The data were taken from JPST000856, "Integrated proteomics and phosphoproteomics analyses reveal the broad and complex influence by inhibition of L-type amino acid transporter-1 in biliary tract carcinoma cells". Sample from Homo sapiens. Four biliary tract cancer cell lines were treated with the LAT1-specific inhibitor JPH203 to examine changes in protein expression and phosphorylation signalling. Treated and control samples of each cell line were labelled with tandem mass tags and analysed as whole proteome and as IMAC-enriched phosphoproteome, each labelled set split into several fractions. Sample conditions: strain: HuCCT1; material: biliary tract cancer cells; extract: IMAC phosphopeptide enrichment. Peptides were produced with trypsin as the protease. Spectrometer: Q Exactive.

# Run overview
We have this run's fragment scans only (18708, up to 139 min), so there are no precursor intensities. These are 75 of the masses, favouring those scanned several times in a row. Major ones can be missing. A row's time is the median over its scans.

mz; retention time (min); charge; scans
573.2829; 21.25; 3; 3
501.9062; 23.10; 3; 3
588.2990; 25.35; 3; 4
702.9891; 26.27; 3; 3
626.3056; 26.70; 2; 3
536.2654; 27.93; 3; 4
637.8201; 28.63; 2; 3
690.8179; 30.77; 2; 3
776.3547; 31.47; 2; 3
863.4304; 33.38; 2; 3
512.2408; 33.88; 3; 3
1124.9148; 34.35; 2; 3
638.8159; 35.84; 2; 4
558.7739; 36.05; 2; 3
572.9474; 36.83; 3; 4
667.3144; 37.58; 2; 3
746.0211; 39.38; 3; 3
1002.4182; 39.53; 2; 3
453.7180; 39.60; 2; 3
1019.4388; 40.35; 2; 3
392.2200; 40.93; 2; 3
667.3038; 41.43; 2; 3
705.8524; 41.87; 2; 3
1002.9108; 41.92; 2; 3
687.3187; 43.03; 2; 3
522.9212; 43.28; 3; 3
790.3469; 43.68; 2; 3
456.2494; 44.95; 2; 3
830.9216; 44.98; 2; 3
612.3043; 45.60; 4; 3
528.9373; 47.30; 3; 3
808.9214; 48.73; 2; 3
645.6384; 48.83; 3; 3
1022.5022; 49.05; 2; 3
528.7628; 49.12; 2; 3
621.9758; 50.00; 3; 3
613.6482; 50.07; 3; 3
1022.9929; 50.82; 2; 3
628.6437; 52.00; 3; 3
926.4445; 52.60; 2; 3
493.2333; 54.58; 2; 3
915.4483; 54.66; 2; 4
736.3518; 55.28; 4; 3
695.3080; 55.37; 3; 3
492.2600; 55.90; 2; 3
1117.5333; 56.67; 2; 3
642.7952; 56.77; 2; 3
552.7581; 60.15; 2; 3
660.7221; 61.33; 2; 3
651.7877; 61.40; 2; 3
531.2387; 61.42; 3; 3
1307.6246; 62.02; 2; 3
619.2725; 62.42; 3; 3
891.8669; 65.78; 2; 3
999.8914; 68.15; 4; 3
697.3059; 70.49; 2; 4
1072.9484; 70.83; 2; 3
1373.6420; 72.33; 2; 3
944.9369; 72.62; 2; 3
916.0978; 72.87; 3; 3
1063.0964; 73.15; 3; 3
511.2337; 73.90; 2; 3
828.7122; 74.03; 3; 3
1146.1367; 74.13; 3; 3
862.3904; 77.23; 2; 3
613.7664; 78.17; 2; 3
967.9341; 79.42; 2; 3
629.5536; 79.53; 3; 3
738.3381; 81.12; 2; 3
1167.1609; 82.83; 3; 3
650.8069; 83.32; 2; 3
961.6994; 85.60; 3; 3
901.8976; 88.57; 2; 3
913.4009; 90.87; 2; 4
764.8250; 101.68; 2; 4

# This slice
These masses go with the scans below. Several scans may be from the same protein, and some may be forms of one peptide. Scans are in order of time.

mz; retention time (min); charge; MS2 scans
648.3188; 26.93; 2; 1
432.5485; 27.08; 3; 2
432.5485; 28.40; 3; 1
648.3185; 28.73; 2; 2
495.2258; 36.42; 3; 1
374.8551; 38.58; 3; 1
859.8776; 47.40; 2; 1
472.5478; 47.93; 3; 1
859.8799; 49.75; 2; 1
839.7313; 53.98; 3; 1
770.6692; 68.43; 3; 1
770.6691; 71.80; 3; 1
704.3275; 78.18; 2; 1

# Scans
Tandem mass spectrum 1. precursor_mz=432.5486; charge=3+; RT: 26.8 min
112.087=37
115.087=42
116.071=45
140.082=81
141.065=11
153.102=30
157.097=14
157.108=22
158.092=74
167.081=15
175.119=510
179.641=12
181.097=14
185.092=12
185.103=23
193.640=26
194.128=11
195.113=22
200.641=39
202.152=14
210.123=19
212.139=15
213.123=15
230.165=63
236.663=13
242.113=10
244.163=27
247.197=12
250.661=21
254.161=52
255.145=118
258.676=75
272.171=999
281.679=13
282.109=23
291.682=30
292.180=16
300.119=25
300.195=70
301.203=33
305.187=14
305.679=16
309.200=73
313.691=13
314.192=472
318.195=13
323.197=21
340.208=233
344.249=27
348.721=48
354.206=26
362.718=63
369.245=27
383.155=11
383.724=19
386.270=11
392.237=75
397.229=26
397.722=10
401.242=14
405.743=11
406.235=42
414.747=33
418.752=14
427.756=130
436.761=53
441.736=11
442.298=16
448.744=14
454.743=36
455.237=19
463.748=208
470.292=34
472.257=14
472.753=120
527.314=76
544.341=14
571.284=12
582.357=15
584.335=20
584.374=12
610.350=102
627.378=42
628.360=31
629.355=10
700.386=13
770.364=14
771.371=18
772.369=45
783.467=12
Sequence: [+229.1629]-RTGT[+79.9663]PSDPR
Estimated probability: 98%
Other possibilities: -
Protein: Catenin delta-1 (CTNND1, O60716)
Matched peaks: 112.087 [immonium R-NH3]; 157.097 [internal PS-CO]; 157.108 [y1-H2O+]; 158.092 [y1-NH3+]; 167.081 [internal PS-H2O]; 175.119 [y1+]; 185.092 [internal PS]; 193.640 [b1++]; 244.163 [b2++]; 254.161 [y2-H2O+]; 255.145 [y2-NH3+]; 272.171 [y2+]; 282.109 [internal PSD-H2O]; 300.119 [internal PSD]; 314.192 [b4-H3PO4++]; 362.718 [b5-H3PO4++]; 386.270 [b1+]; 406.235 [b6-H3PO4++]; 463.748 [b7-H3PO4++]; 470.292 [b2-NH3+]; 527.314 [b3-NH3+]; 544.341 [b3+]; 571.284 [y5+]; 627.378 [b4-H3PO4+]

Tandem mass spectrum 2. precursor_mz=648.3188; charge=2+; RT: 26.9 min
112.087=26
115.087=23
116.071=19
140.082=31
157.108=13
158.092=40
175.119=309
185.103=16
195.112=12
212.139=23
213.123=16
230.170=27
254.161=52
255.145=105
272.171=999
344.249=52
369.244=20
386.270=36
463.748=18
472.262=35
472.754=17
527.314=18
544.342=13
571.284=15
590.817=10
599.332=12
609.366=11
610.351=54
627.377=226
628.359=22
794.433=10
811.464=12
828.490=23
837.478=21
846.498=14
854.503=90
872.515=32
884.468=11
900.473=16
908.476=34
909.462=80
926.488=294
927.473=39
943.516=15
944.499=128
The same neutral mass as scan 1, in a different charge state and at about the same time. The peaks in common include that scan's b1+, b3+, y1+, y2+ and y5+.
Sequence: [+229.1629]-RTGT[+79.9663]PSDPR
Estimated probability: 90%
Other possibilities: [+229.1629]-RTGTPS[+79.9663]DPR (prob. 5%)
Protein: Catenin delta-1 (CTNND1, O60716)
Matched peaks for the first candidate: 112.087 [immonium R-NH3]; 157.108 [y1-H2O+]; 158.092 [y1-NH3+]; 175.119 [y1+]; 230.170 [intact tag]; 254.161 [y2-H2O+]; 255.145 [y2-NH3+]; 272.171 [y2+]; 386.270 [b1+]; 463.748 [b7-H3PO4++]; 527.314 [b3-NH3+]; 544.342 [b3+]; 571.284 [y5+]; 599.332 [parent-H3PO4++]; 627.377 [b4-H3PO4+]; 811.464 [b6-H3PO4+]; 926.488 [b7-H3PO4+]

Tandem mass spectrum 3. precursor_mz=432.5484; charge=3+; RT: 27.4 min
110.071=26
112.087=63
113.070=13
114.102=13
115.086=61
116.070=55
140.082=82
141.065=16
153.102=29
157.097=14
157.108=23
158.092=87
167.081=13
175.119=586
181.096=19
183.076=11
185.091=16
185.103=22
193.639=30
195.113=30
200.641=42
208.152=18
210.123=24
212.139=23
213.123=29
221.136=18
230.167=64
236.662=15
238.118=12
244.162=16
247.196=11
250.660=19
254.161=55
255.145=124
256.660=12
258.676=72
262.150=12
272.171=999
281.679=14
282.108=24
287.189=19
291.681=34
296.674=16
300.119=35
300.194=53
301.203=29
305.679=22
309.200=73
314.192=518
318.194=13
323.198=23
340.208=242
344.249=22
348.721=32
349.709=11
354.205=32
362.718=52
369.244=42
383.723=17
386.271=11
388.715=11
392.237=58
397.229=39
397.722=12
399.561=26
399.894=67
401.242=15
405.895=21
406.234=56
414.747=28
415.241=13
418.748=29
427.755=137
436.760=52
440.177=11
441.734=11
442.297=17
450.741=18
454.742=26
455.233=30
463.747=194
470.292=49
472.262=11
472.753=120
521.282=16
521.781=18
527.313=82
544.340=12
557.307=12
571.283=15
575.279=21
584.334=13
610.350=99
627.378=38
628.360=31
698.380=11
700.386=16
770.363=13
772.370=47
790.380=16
The same neutral mass as scan 2, in a different charge state and at about the same time. The peaks in common include scan 2's b1+, b3+, y1+, y2+ and y5+.
Sequence: [+229.1629]-RTGT[+79.9663]PSDPR
Estimated probability: 98%
Other possibilities: -
Protein: Catenin delta-1 (CTNND1, O60716)
Matched peaks: 112.087 [immonium R-NH3]; 157.097 [internal PS-CO]; 157.108 [y1-H2O+]; 158.092 [y1-NH3+]; 167.081 [internal PS-H2O]; 175.119 [y1+]; 185.091 [internal PS]; 193.639 [b1++]; 244.162 [b2++]; 254.161 [y2-H2O+]; 255.145 [y2-NH3+]; 272.171 [y2+]; 282.108 [internal PSD-H2O]; 300.119 [internal PSD]; 314.192 [b4-H3PO4++]; 362.718 [b5-H3PO4++]; 386.271 [b1+]; 399.894 [parent-H3PO4+++]; 406.234 [b6-H3PO4++]; 463.747 [b7-H3PO4++]; 470.292 [b2-NH3+]; 527.313 [b3-NH3+]; 544.340 [b3+]; 571.283 [y5+]; 627.378 [b4-H3PO4+]

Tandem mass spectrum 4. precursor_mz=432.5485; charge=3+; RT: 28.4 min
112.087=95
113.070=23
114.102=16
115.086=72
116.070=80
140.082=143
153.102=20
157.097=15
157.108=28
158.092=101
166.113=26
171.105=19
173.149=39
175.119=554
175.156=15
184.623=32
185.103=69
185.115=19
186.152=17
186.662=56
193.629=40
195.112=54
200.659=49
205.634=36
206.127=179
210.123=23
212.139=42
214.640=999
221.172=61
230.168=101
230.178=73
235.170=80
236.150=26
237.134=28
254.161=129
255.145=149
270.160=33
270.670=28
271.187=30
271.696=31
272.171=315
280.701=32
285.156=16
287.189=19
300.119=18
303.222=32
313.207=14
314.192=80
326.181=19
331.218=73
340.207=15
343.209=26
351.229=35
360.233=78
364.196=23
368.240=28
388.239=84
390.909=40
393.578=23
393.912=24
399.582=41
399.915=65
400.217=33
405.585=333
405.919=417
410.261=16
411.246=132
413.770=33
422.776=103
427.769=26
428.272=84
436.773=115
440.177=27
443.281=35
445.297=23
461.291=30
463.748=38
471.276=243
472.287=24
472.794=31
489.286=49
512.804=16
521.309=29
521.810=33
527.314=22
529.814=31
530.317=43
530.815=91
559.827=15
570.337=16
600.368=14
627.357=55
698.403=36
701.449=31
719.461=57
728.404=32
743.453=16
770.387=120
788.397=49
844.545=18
Sequence: [+229.1629]-TGT[+79.9663]PSDPRR
Estimated probability: 55%
Other possibilities: [+229.1629]-TGTPS[+79.9663]DPRR (prob. 40%)
Protein: Catenin delta-1 (CTNND1, O60716)
Matched peaks for the first candidate: 112.087 [immonium R-NH3]; 157.108 [y1-H2O+]; 158.092 [y1-NH3+]; 166.113 [y2++]; 175.119 [y1+]; 206.127 [y3-NH3++]; 214.640 [y3++]; 230.168 [intact tag]; 300.119 [internal PSD]; 303.222 [a1+]; 313.207 [y2-H2O+]; 314.192 [y2-NH3+]; 331.218 [b1+]; 364.196 [y6++]; 388.239 [b2+]; 410.261 [y3-H2O+]; 411.246 [y3-NH3+]; 428.272 [y3+]; 471.276 [b3-H3PO4+]; 770.387 [b6-H3PO4+]

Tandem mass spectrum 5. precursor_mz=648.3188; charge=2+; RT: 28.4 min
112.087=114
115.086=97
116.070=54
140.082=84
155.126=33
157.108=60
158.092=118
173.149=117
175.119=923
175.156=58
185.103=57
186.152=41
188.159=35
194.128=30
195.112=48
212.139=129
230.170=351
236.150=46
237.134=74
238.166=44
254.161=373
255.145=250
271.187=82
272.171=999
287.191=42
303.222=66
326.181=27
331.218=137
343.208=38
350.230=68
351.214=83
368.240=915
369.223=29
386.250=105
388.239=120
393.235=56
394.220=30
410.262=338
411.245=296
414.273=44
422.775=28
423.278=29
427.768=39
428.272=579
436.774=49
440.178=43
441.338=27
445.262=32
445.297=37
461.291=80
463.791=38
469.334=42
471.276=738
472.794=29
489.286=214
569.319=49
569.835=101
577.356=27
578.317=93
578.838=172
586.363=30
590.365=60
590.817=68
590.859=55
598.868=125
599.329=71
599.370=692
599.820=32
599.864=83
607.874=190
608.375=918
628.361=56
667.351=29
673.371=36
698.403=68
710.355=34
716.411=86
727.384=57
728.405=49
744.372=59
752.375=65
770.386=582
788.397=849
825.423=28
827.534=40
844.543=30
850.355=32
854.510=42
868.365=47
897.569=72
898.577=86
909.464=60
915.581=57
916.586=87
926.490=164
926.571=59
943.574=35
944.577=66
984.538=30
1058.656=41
Sequence: [+229.1629]-TGTPS[+79.9663]DRPR
Estimated probability: 70%
Other possibilities: [+229.1629]-TGT[+79.9663]PSDPRR (prob. 5%)
Matched peaks for the first candidate: 112.087 [immonium R-NH3]; 157.108 [y1-H2O+]; 158.092 [y1-NH3+]; 175.119 [y1+]; 230.170 [intact tag]; 254.161 [y2-H2O+]; 255.145 [y2-NH3+]; 272.171 [y2+]; 303.222 [a1+]; 331.218 [b1+]; 388.239 [b2+]; 410.262 [y3-H2O+]; 411.245 [y3-NH3+]; 428.272 [y3+]; 461.291 [a3+]; 471.276 [b3-H2O+]; 489.286 [b3+]; 599.329 [parent-H3PO4++]; 770.386 [b6-H3PO4+]; 850.355 [b6-H2O+]; 868.365 [b6+]; 926.490 [b7-H3PO4+]

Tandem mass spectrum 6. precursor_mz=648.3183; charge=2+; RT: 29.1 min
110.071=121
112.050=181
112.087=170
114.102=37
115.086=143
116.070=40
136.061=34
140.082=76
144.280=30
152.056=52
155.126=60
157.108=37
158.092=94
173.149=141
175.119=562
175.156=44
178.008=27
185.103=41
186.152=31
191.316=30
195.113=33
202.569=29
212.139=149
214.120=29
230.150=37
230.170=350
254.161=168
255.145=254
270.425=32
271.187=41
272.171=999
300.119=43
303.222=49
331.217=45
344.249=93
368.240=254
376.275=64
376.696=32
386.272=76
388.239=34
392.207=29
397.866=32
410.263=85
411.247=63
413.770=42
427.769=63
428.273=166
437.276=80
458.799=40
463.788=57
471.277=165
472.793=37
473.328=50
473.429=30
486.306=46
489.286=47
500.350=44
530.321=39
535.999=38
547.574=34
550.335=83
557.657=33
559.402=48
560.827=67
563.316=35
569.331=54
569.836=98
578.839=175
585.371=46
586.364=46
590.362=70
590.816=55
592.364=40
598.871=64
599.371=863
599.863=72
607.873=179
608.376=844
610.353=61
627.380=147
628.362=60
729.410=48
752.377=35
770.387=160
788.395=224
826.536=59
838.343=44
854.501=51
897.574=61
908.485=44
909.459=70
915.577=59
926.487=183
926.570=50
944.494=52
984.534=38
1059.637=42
Sequence: [+229.1629]-TGTPS[+79.9663]DRPR
Estimated probability: 75%
Other possibilities: -
Matched peaks: 112.087 [immonium R-NH3]; 157.108 [y1-H2O+]; 158.092 [y1-NH3+]; 175.119 [y1+]; 230.170 [intact tag]; 254.161 [y2-H2O+]; 255.145 [y2-NH3+]; 272.171 [y2+]; 303.222 [a1+]; 331.217 [b1+]; 388.239 [b2+]; 410.263 [y3-H2O+]; 411.247 [y3-NH3+]; 428.273 [y3+]; 471.277 [b3-H2O+]; 489.286 [b3+]; 770.387 [b6-H3PO4+]; 926.487 [b7-H3PO4+]

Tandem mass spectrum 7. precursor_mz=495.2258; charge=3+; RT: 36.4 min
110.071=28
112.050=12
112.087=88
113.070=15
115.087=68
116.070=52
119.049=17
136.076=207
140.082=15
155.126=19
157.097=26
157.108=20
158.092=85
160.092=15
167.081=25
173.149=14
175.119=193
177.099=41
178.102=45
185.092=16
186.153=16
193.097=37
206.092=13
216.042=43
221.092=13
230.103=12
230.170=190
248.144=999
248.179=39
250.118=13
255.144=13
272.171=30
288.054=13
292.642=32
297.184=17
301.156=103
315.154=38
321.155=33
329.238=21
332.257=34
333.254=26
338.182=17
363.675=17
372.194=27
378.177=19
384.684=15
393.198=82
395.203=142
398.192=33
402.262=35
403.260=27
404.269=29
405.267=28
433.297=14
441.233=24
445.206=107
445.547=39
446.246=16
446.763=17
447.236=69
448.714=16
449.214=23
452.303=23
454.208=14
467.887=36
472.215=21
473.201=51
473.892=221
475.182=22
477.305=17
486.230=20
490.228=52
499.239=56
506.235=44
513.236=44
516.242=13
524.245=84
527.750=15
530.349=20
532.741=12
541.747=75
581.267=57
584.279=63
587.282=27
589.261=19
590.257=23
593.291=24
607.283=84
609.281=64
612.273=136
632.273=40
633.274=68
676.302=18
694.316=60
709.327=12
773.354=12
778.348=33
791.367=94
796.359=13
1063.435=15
Sequence: [+229.1629]-Y[+79.9663]RPSM[+15.9949]EGYR
Estimated probability: 99%
Other possibilities: -
Protein: Catenin delta-1 (CTNND1, O60716)
Matched peaks: 112.087 [immonium R-NH3]; 136.076 [immonium Y]; 157.108 [y1-H2O+]; 158.092 [y1-NH3+]; 175.119 [y1+]; 216.042 [immonium Y(ph)]; 230.170 [intact tag]; 315.154 [b2++]; 321.155 [y2-NH3+]; 338.182 [y2+]; 378.177 [y3-NH3+]; 395.203 [y3+]; 398.192 [b4-H2O++]; 445.206 [a1+]; 473.201 [b1+]; 473.892 [parent-CH4SO+++]; 506.235 [y8++]; 524.245 [y4+]; 607.283 [y5-CH4SO+]; 612.273 [b2-NH3+]; 694.316 [y6-CH4SO+]; 709.327 [b3-NH3+]; 791.367 [y7-CH4SO+]; 796.359 [b4-NH3+]

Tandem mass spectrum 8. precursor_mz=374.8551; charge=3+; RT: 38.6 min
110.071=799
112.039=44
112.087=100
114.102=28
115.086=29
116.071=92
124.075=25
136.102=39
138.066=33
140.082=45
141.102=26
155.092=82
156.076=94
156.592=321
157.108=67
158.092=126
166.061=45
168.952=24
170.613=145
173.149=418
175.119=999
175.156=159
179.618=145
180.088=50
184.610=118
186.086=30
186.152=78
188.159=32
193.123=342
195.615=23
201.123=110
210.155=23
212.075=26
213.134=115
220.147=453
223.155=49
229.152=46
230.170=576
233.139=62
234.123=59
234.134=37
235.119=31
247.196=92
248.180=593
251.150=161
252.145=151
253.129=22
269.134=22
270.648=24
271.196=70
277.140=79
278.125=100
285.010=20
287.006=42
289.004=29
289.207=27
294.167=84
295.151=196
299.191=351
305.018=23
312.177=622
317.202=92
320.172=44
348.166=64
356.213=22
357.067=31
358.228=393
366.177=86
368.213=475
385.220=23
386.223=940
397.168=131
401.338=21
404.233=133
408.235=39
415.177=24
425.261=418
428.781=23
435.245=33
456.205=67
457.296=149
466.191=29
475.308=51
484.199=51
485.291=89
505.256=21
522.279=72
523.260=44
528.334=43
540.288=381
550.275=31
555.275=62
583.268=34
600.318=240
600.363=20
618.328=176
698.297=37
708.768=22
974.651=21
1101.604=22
Sequence: [+229.1629]-S[+79.9663]SVDLHR
Estimated probability: 50%
Other possibilities: [+229.1629]-SS[+79.9663]VDLHR (prob. 50%)
Protein: Catenin delta-1 (CTNND1, O60716)
Matched peaks for the first candidate: 110.071 [immonium H]; 112.087 [immonium R-NH3]; 156.592 [y2++]; 157.108 [y1-H2O+]; 158.092 [y1-NH3+]; 175.119 [y1+]; 213.134 [y3++]; 223.155 [internal LH-CO]; 230.170 [intact tag]; 251.150 [internal LH]; 270.648 [y4++]; 294.167 [y2-H2O+]; 295.151 [y2-NH3+]; 312.177 [y2+]; 366.177 [internal DLH]; 386.223 [b2-H3PO4+]; 397.168 [b1+]; 408.235 [y3-NH3+]; 425.261 [y3+]; 456.205 [a2+]; 466.191 [b2-H2O+]; 484.199 [b2+]; 485.291 [b3-H3PO4+]; 522.279 [y4-H2O+]; 523.260 [y4-NH3+]; 540.288 [y4+]; 555.275 [a3+]; 583.268 [b3+]; 600.318 [b4-H3PO4+]; 698.297 [b4+]

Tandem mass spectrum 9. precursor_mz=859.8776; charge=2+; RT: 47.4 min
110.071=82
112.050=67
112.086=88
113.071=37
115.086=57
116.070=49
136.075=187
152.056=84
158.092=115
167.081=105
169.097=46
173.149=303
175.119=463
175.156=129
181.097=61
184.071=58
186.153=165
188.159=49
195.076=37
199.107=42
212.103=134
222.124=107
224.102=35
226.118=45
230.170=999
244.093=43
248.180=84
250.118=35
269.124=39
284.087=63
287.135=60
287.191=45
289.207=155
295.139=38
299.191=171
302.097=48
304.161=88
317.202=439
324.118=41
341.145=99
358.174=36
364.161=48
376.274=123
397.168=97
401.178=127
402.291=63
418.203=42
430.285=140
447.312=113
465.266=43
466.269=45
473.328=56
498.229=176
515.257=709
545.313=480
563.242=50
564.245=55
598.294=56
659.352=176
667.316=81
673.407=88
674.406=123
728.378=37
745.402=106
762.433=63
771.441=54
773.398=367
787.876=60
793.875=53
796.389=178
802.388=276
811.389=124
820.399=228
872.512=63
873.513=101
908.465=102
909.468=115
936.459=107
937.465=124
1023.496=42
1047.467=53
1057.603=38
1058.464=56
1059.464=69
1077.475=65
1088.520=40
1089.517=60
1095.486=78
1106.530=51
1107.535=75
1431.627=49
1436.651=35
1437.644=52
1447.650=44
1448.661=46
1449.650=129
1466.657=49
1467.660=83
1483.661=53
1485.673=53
Sequence: [+229.1629]-SLDNNYST[+79.9663]PNER
Estimated probability: 90%
Other possibilities: -
Protein: Catenin delta-1 (CTNND1, O60716)
Matched peaks: 112.086 [immonium R-NH3]; 136.075 [immonium Y]; 158.092 [y1-NH3+]; 175.119 [y1+]; 230.170 [intact tag]; 287.135 [y2-NH3+]; 289.207 [a1+]; 304.161 [y2+]; 317.202 [b1+]; 341.145 [internal PNE]; 401.178 [y3-NH3+]; 402.291 [a2+]; 418.203 [y3+]; 430.285 [b2+]; 498.229 [y4-NH3+]; 515.257 [y4+]; 545.313 [b3+]; 598.294 [y5-H3PO4+]; 659.352 [b4+]; 745.402 [a5+]; 773.398 [b5+]; 908.465 [a6+]; 909.468 [a6+ M+1]; 936.459 [b6+]; 937.465 [b6+ M+1]; 1023.496 [b7+]; 1106.530 [b8-H3PO4+]

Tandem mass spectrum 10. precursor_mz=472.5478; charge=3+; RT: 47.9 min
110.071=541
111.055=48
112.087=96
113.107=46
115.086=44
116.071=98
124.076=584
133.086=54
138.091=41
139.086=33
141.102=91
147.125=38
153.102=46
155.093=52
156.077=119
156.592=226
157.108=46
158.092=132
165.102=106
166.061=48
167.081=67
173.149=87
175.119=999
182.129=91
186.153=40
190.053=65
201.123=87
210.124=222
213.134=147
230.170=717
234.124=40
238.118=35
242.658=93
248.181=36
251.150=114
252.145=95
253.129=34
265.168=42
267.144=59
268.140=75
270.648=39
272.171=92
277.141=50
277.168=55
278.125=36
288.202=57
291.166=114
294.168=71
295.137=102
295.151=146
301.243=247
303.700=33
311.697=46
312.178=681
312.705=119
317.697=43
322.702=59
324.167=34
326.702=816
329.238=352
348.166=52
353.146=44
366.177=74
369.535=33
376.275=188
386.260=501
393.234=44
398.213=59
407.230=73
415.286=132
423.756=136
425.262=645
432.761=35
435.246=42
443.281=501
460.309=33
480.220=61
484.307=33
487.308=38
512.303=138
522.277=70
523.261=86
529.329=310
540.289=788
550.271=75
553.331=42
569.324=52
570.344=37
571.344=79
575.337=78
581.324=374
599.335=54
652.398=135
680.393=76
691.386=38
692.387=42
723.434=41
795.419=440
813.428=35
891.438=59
Sequence: [+229.1629]-VGGS[+79.9663]S[+79.9663]VDLHR
Estimated probability: 99%
Other possibilities: -
Protein: Catenin delta-1 (CTNND1, O60716)
Matched peaks: 110.071 [immonium H]; 112.087 [immonium R-NH3]; 156.592 [y2++]; 157.108 [y1-H2O+]; 158.092 [y1-NH3+]; 175.119 [y1+]; 213.134 [y3++]; 230.170 [intact tag]; 251.150 [internal LH]; 270.648 [y4++]; 294.168 [y2-H2O+]; 295.151 [y2-NH3+]; 301.243 [a1+]; 312.178 [y2+]; 329.238 [b1+]; 366.177 [internal DLH]; 386.260 [b2+]; 415.286 [a3+]; 425.262 [y3+]; 443.281 [b3+]; 512.303 [b4-H3PO4+]; 522.277 [y4-H2O+]; 523.261 [y4-NH3+]; 540.289 [y4+]

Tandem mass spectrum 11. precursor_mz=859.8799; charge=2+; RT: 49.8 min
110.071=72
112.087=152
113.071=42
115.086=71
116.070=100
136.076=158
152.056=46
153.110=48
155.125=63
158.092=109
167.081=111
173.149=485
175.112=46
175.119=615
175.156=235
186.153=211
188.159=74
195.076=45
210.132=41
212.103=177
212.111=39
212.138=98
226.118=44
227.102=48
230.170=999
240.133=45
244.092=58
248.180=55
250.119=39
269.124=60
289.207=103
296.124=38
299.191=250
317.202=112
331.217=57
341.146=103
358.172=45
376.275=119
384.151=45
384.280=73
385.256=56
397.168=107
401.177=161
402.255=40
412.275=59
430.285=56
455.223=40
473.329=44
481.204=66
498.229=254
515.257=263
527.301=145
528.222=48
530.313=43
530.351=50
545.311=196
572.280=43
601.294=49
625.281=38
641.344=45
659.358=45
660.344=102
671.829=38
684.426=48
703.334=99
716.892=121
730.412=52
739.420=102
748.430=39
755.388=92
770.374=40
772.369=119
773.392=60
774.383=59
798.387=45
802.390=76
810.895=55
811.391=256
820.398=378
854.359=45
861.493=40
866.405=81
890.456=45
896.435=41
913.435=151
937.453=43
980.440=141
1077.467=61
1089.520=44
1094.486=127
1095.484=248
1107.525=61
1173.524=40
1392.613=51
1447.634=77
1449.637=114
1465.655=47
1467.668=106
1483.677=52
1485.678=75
Sequence: [+229.1629]-S[+79.9663]LDNNYSTPNER
Estimated probability: 99%
Other possibilities: -
Protein: Catenin delta-1 (CTNND1, O60716)
Matched peaks: 112.087 [immonium R-NH3]; 136.076 [immonium Y]; 158.092 [y1-NH3+]; 175.119 [y1+]; 230.170 [intact tag]; 341.146 [internal PNE]; 397.168 [b1+]; 401.177 [y3-NH3+]; 412.275 [b2-H3PO4+]; 498.229 [y4-NH3+]; 515.257 [y4+]; 527.301 [b3-H3PO4+]; 625.281 [b3+]; 641.344 [b4-H3PO4+]; 703.334 [y6+]; 755.388 [b5-H3PO4+]; 810.895 [parent-H3PO4++]; 866.405 [y7+]; 980.440 [y8+]; 1077.467 [y9-NH3+]; 1094.486 [y9+]

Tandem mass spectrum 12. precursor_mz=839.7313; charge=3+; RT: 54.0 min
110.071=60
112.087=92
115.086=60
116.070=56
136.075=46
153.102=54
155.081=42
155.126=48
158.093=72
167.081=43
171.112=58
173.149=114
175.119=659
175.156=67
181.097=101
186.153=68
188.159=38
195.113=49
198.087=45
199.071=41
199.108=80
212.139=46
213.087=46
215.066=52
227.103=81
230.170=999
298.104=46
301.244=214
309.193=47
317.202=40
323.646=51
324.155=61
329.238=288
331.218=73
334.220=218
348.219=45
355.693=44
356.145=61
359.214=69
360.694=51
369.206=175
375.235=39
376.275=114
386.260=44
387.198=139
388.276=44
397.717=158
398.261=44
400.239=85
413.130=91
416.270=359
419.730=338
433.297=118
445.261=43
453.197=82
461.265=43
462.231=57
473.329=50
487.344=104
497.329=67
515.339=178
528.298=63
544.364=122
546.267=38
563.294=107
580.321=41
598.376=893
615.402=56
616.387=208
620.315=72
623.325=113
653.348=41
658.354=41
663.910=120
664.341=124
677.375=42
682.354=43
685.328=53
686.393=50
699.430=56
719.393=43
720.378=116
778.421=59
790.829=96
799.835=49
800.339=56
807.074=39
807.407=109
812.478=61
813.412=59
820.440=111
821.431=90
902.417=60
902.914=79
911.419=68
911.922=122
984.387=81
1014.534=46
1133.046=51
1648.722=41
Sequence: [+229.1629]-VSVT[+79.9663]PPEESQNSDTPPRPDR
Estimated probability: 70%
Other possibilities: [+229.1629]-VSVTPPEESQNS[+79.9663]DTPPRPDR (prob. 10%); [+229.1629]-VSVTPPEES[+79.9663]QNSDTPPRPDR (prob. 10%)
Protein: Tyrosine-protein phosphatase non-receptor type 12 (PTPN12, Q05209)
Matched peaks for the first candidate: 112.087 [immonium R-NH3]; 158.093 [y1-NH3+]; 171.112 [internal TP-CO]; 175.119 [y1+]; 181.097 [internal TP-H2O]; 195.113 [internal PP]; 199.108 [internal TP]; 213.087 [internal PD]; 227.103 [internal PE]; 230.170 [intact tag]; 301.244 [a1+]; 324.155 [internal PPE]; 329.238 [b1+]; 356.145 [internal PEE]; 360.694 [y6-NH3++]; 369.206 [y6++]; 387.198 [y3+]; 388.276 [a2+]; 398.261 [b2-H2O+]; 416.270 [b2+]; 419.730 [y7++]; 453.197 [internal PPEE]; 487.344 [a3+]; 497.329 [b3-H2O+]; 515.339 [b3+]; 563.294 [internal PPRPD]; 598.376 [b4-H3PO4+]; 623.325 [y5-NH3+]; 685.328 [y12++]; 719.393 [y6-H2O+]; 720.378 [y6-NH3+]; 807.074 [parent-H3PO4+++]; 807.407 [parent-H3PO4+++ M+1]; 820.440 [y7-H2O+]; 821.431 [y7-NH3+]; 902.417 [y16-H2O++]; 902.914 [y16-NH3++]; 911.419 [y16++]; 911.922 [y16++ M+1]

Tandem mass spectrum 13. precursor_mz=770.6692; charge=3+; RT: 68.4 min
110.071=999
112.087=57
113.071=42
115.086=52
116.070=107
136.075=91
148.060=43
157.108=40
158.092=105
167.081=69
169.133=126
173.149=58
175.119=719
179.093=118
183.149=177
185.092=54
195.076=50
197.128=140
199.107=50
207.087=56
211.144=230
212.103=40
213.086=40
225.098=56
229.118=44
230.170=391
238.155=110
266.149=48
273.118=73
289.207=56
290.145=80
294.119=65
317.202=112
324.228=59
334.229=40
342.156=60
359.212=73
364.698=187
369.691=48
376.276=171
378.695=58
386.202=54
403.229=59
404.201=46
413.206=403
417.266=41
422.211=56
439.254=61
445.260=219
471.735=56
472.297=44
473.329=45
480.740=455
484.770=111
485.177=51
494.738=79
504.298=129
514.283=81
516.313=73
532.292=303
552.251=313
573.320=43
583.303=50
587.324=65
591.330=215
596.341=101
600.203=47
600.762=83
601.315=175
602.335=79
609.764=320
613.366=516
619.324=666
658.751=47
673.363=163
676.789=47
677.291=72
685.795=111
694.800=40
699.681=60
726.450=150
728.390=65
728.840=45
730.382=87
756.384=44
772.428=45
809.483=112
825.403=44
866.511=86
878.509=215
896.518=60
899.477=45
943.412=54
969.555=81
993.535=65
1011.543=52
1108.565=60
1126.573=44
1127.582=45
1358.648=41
Sequence: [+229.1629]-SQSSHS[+79.9663]YDDST[+79.9663]LPLIDR
Estimated probability: 75%
Other possibilities: [+229.1629]-SQSSHS[+79.9663]YDDS[+79.9663]TLPLIDR (prob. 25%)
Protein: Catenin delta-1 (CTNND1, O60716)
Matched peaks for the first candidate: 110.071 [immonium H]; 112.087 [immonium R-NH3]; 136.075 [immonium Y]; 157.108 [y1-H2O+]; 158.092 [y1-NH3+]; 175.119 [y1+]; 183.149 [internal LP-CO]; 207.087 [internal SH-H2O]; 211.144 [internal LP]; 225.098 [internal SH]; 229.118 [internal ID]; 230.170 [intact tag]; 273.118 [y2-NH3+]; 289.207 [a1+]; 290.145 [y2+]; 317.202 [b1+]; 324.228 [internal LPL]; 369.691 [b5-H2O++]; 378.695 [b5++]; 386.202 [y3-NH3+]; 403.229 [y3+]; 413.206 [b6-H3PO4++]; 417.266 [a2+]; 439.254 [internal PLID]; 445.260 [b2+]; 494.738 [b7-H3PO4++]; 504.298 [a3+]; 514.283 [b3-H2O+]; 516.313 [y4+]; 532.292 [b3+]; 552.251 [b8-H3PO4++]; 591.330 [a4+]; 596.341 [y5-NH3+]; 601.315 [b4-H2O+]; 609.764 [b9-H3PO4++]; 613.366 [y5+]; 619.324 [b4+]; 658.751 [b9++]; 685.795 [y11-NH3++]; 726.450 [y6+]; 728.390 [a5+]; 756.384 [b5+]; 809.483 [y7-H3PO4+]; 825.403 [b6-H3PO4+]; 896.518 [y8-H3PO4+]; 1011.543 [y9-H3PO4+]; 1126.573 [y10-H3PO4+]; 1127.582 [y10-H3PO4+ M+1]

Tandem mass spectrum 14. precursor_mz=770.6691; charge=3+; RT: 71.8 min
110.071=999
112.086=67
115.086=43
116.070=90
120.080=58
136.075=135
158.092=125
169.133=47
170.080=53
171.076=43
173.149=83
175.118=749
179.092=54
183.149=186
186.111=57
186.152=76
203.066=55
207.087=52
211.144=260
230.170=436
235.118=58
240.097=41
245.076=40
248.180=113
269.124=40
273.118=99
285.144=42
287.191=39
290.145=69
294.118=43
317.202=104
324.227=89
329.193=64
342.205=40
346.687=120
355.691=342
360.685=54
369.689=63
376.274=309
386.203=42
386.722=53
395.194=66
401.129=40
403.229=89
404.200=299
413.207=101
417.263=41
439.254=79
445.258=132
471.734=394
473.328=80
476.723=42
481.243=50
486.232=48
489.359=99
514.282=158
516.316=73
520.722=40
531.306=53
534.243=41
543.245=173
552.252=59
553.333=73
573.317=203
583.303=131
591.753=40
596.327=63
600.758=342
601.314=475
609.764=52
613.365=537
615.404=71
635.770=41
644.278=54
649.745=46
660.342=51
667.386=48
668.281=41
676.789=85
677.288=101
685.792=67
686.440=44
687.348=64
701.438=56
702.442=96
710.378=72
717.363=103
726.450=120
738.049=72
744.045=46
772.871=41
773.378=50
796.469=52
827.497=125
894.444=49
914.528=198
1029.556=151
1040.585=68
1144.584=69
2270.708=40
Sequence: [+229.1629]-SQS[+79.9663]SHSY[+79.9663]DDSTLPLIDR
Estimated probability: 60%
Other possibilities: [+229.1629]-SQSS[+79.9663]HSY[+79.9663]DDSTLPLIDR (prob. 20%); [+229.1629]-SQS[+79.9663]SHS[+79.9663]YDDSTLPLIDR (prob. 10%)
Protein: Catenin delta-1 (CTNND1, O60716)
Matched peaks for the first candidate: 110.071 [immonium H]; 112.086 [immonium R-NH3]; 136.075 [immonium Y]; 158.092 [y1-NH3+]; 175.118 [y1+]; 183.149 [internal LP-CO]; 203.066 [internal DS]; 211.144 [internal LP]; 230.170 [intact tag]; 273.118 [y2-NH3+]; 290.145 [y2+]; 317.202 [b1+]; 324.227 [internal LPL]; 369.689 [b5-H3PO4++]; 386.203 [y3-NH3+]; 403.229 [y3+]; 413.207 [b6-H3PO4++]; 417.263 [a2+]; 439.254 [internal PLID]; 445.258 [b2+]; 514.282 [b3-H3PO4+]; 516.316 [y4+]; 601.314 [b4-H3PO4+]; 613.365 [y5+]; 649.745 [b9-H3PO4++]; 685.792 [y11-NH3++]; 726.450 [y6+]; 827.497 [y7+]; 914.528 [y8+]; 1029.556 [y9+]; 1144.584 [y10+]

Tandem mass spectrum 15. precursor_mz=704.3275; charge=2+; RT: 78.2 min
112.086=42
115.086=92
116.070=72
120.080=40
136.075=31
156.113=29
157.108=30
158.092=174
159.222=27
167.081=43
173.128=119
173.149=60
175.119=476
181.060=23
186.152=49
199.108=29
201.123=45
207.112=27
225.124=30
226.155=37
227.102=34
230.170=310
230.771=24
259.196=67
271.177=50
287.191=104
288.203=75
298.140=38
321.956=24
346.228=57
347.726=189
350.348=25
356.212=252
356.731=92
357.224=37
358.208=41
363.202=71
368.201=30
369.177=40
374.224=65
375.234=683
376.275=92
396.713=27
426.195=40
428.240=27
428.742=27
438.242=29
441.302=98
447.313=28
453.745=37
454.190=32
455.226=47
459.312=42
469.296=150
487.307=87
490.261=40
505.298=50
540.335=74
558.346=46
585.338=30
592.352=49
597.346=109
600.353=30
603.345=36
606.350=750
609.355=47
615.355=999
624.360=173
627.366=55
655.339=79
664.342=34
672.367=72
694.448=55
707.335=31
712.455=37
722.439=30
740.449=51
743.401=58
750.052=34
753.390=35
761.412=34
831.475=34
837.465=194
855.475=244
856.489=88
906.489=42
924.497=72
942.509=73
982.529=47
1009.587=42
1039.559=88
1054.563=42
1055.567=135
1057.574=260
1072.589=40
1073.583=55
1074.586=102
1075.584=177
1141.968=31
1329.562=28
Sequence: [+229.1629]-GS[+79.9663]LAS[+79.9663]LDSLR
Estimated probability: 95%
Other possibilities: -
Protein: Catenin delta-1 (CTNND1, O60716)
Matched peaks: 112.086 [immonium R-NH3]; 157.108 [y1-H2O+]; 158.092 [y1-NH3+]; 175.119 [y1+]; 230.170 [intact tag]; 259.196 [a1+]; 271.177 [y2-NH3+]; 287.191 [b1+]; 288.203 [y2+]; 356.212 [b2-H3PO4+]; 357.224 [y3-H2O+]; 358.208 [y3-NH3+]; 375.234 [y3+]; 426.195 [a2+]; 454.190 [b2+]; 469.296 [b3-H3PO4+]; 490.261 [y4+]; 540.335 [b4-H3PO4+]; 585.338 [y5-H2O+]; 603.345 [y5+]; 655.339 [parent-H3PO4++]; 672.367 [y6-H3PO4+]; 707.335 [b5-H3PO4+]; 743.401 [y7-H3PO4+]; 856.489 [y8-H3PO4+]

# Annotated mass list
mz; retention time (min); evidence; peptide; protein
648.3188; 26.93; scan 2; [+229.1629]-RTGT[+79.9663]PSDPR (site uncertain); CTNND1
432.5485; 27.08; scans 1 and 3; [+229.1629]-RTGT[+79.9663]PSDPR; CTNND1
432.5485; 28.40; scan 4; [+229.1629]-TGT[+79.9663]PSDPRR (site uncertain); CTNND1
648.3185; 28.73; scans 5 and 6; [+229.1629]-TGTPS[+79.9663]DRPR (uncertain); -
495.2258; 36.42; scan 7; [+229.1629]-Y[+79.9663]RPSM[+15.9949]EGYR; CTNND1
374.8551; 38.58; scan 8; [+229.1629]-S[+79.9663]SVDLHR (site uncertain); CTNND1
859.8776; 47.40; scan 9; [+229.1629]-SLDNNYST[+79.9663]PNER; CTNND1
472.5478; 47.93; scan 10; [+229.1629]-VGGS[+79.9663]S[+79.9663]VDLHR; CTNND1
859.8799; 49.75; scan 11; [+229.1629]-S[+79.9663]LDNNYSTPNER; CTNND1
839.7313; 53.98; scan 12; [+229.1629]-VSVT[+79.9663]PPEESQNSDTPPRPDR (site uncertain); PTPN12
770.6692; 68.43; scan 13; [+229.1629]-SQSSHS[+79.9663]YDDST[+79.9663]LPLIDR (site uncertain); CTNND1
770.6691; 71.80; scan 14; [+229.1629]-SQS[+79.9663]SHSY[+79.9663]DDSTLPLIDR (site uncertain); CTNND1
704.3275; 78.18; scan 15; [+229.1629]-GS[+79.9663]LAS[+79.9663]LDSLR; CTNND1

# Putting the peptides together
- Scans 1, 2, 3, 4, 7, 8, 9, 10, 11, 13, 14 and 15: 8 peptides of Catenin delta-1 (CTNND1, O60716). These scans cover residues 241-249, 265-274, 307-316, 345-354, 859-875 and 899-910 of its 968 residues.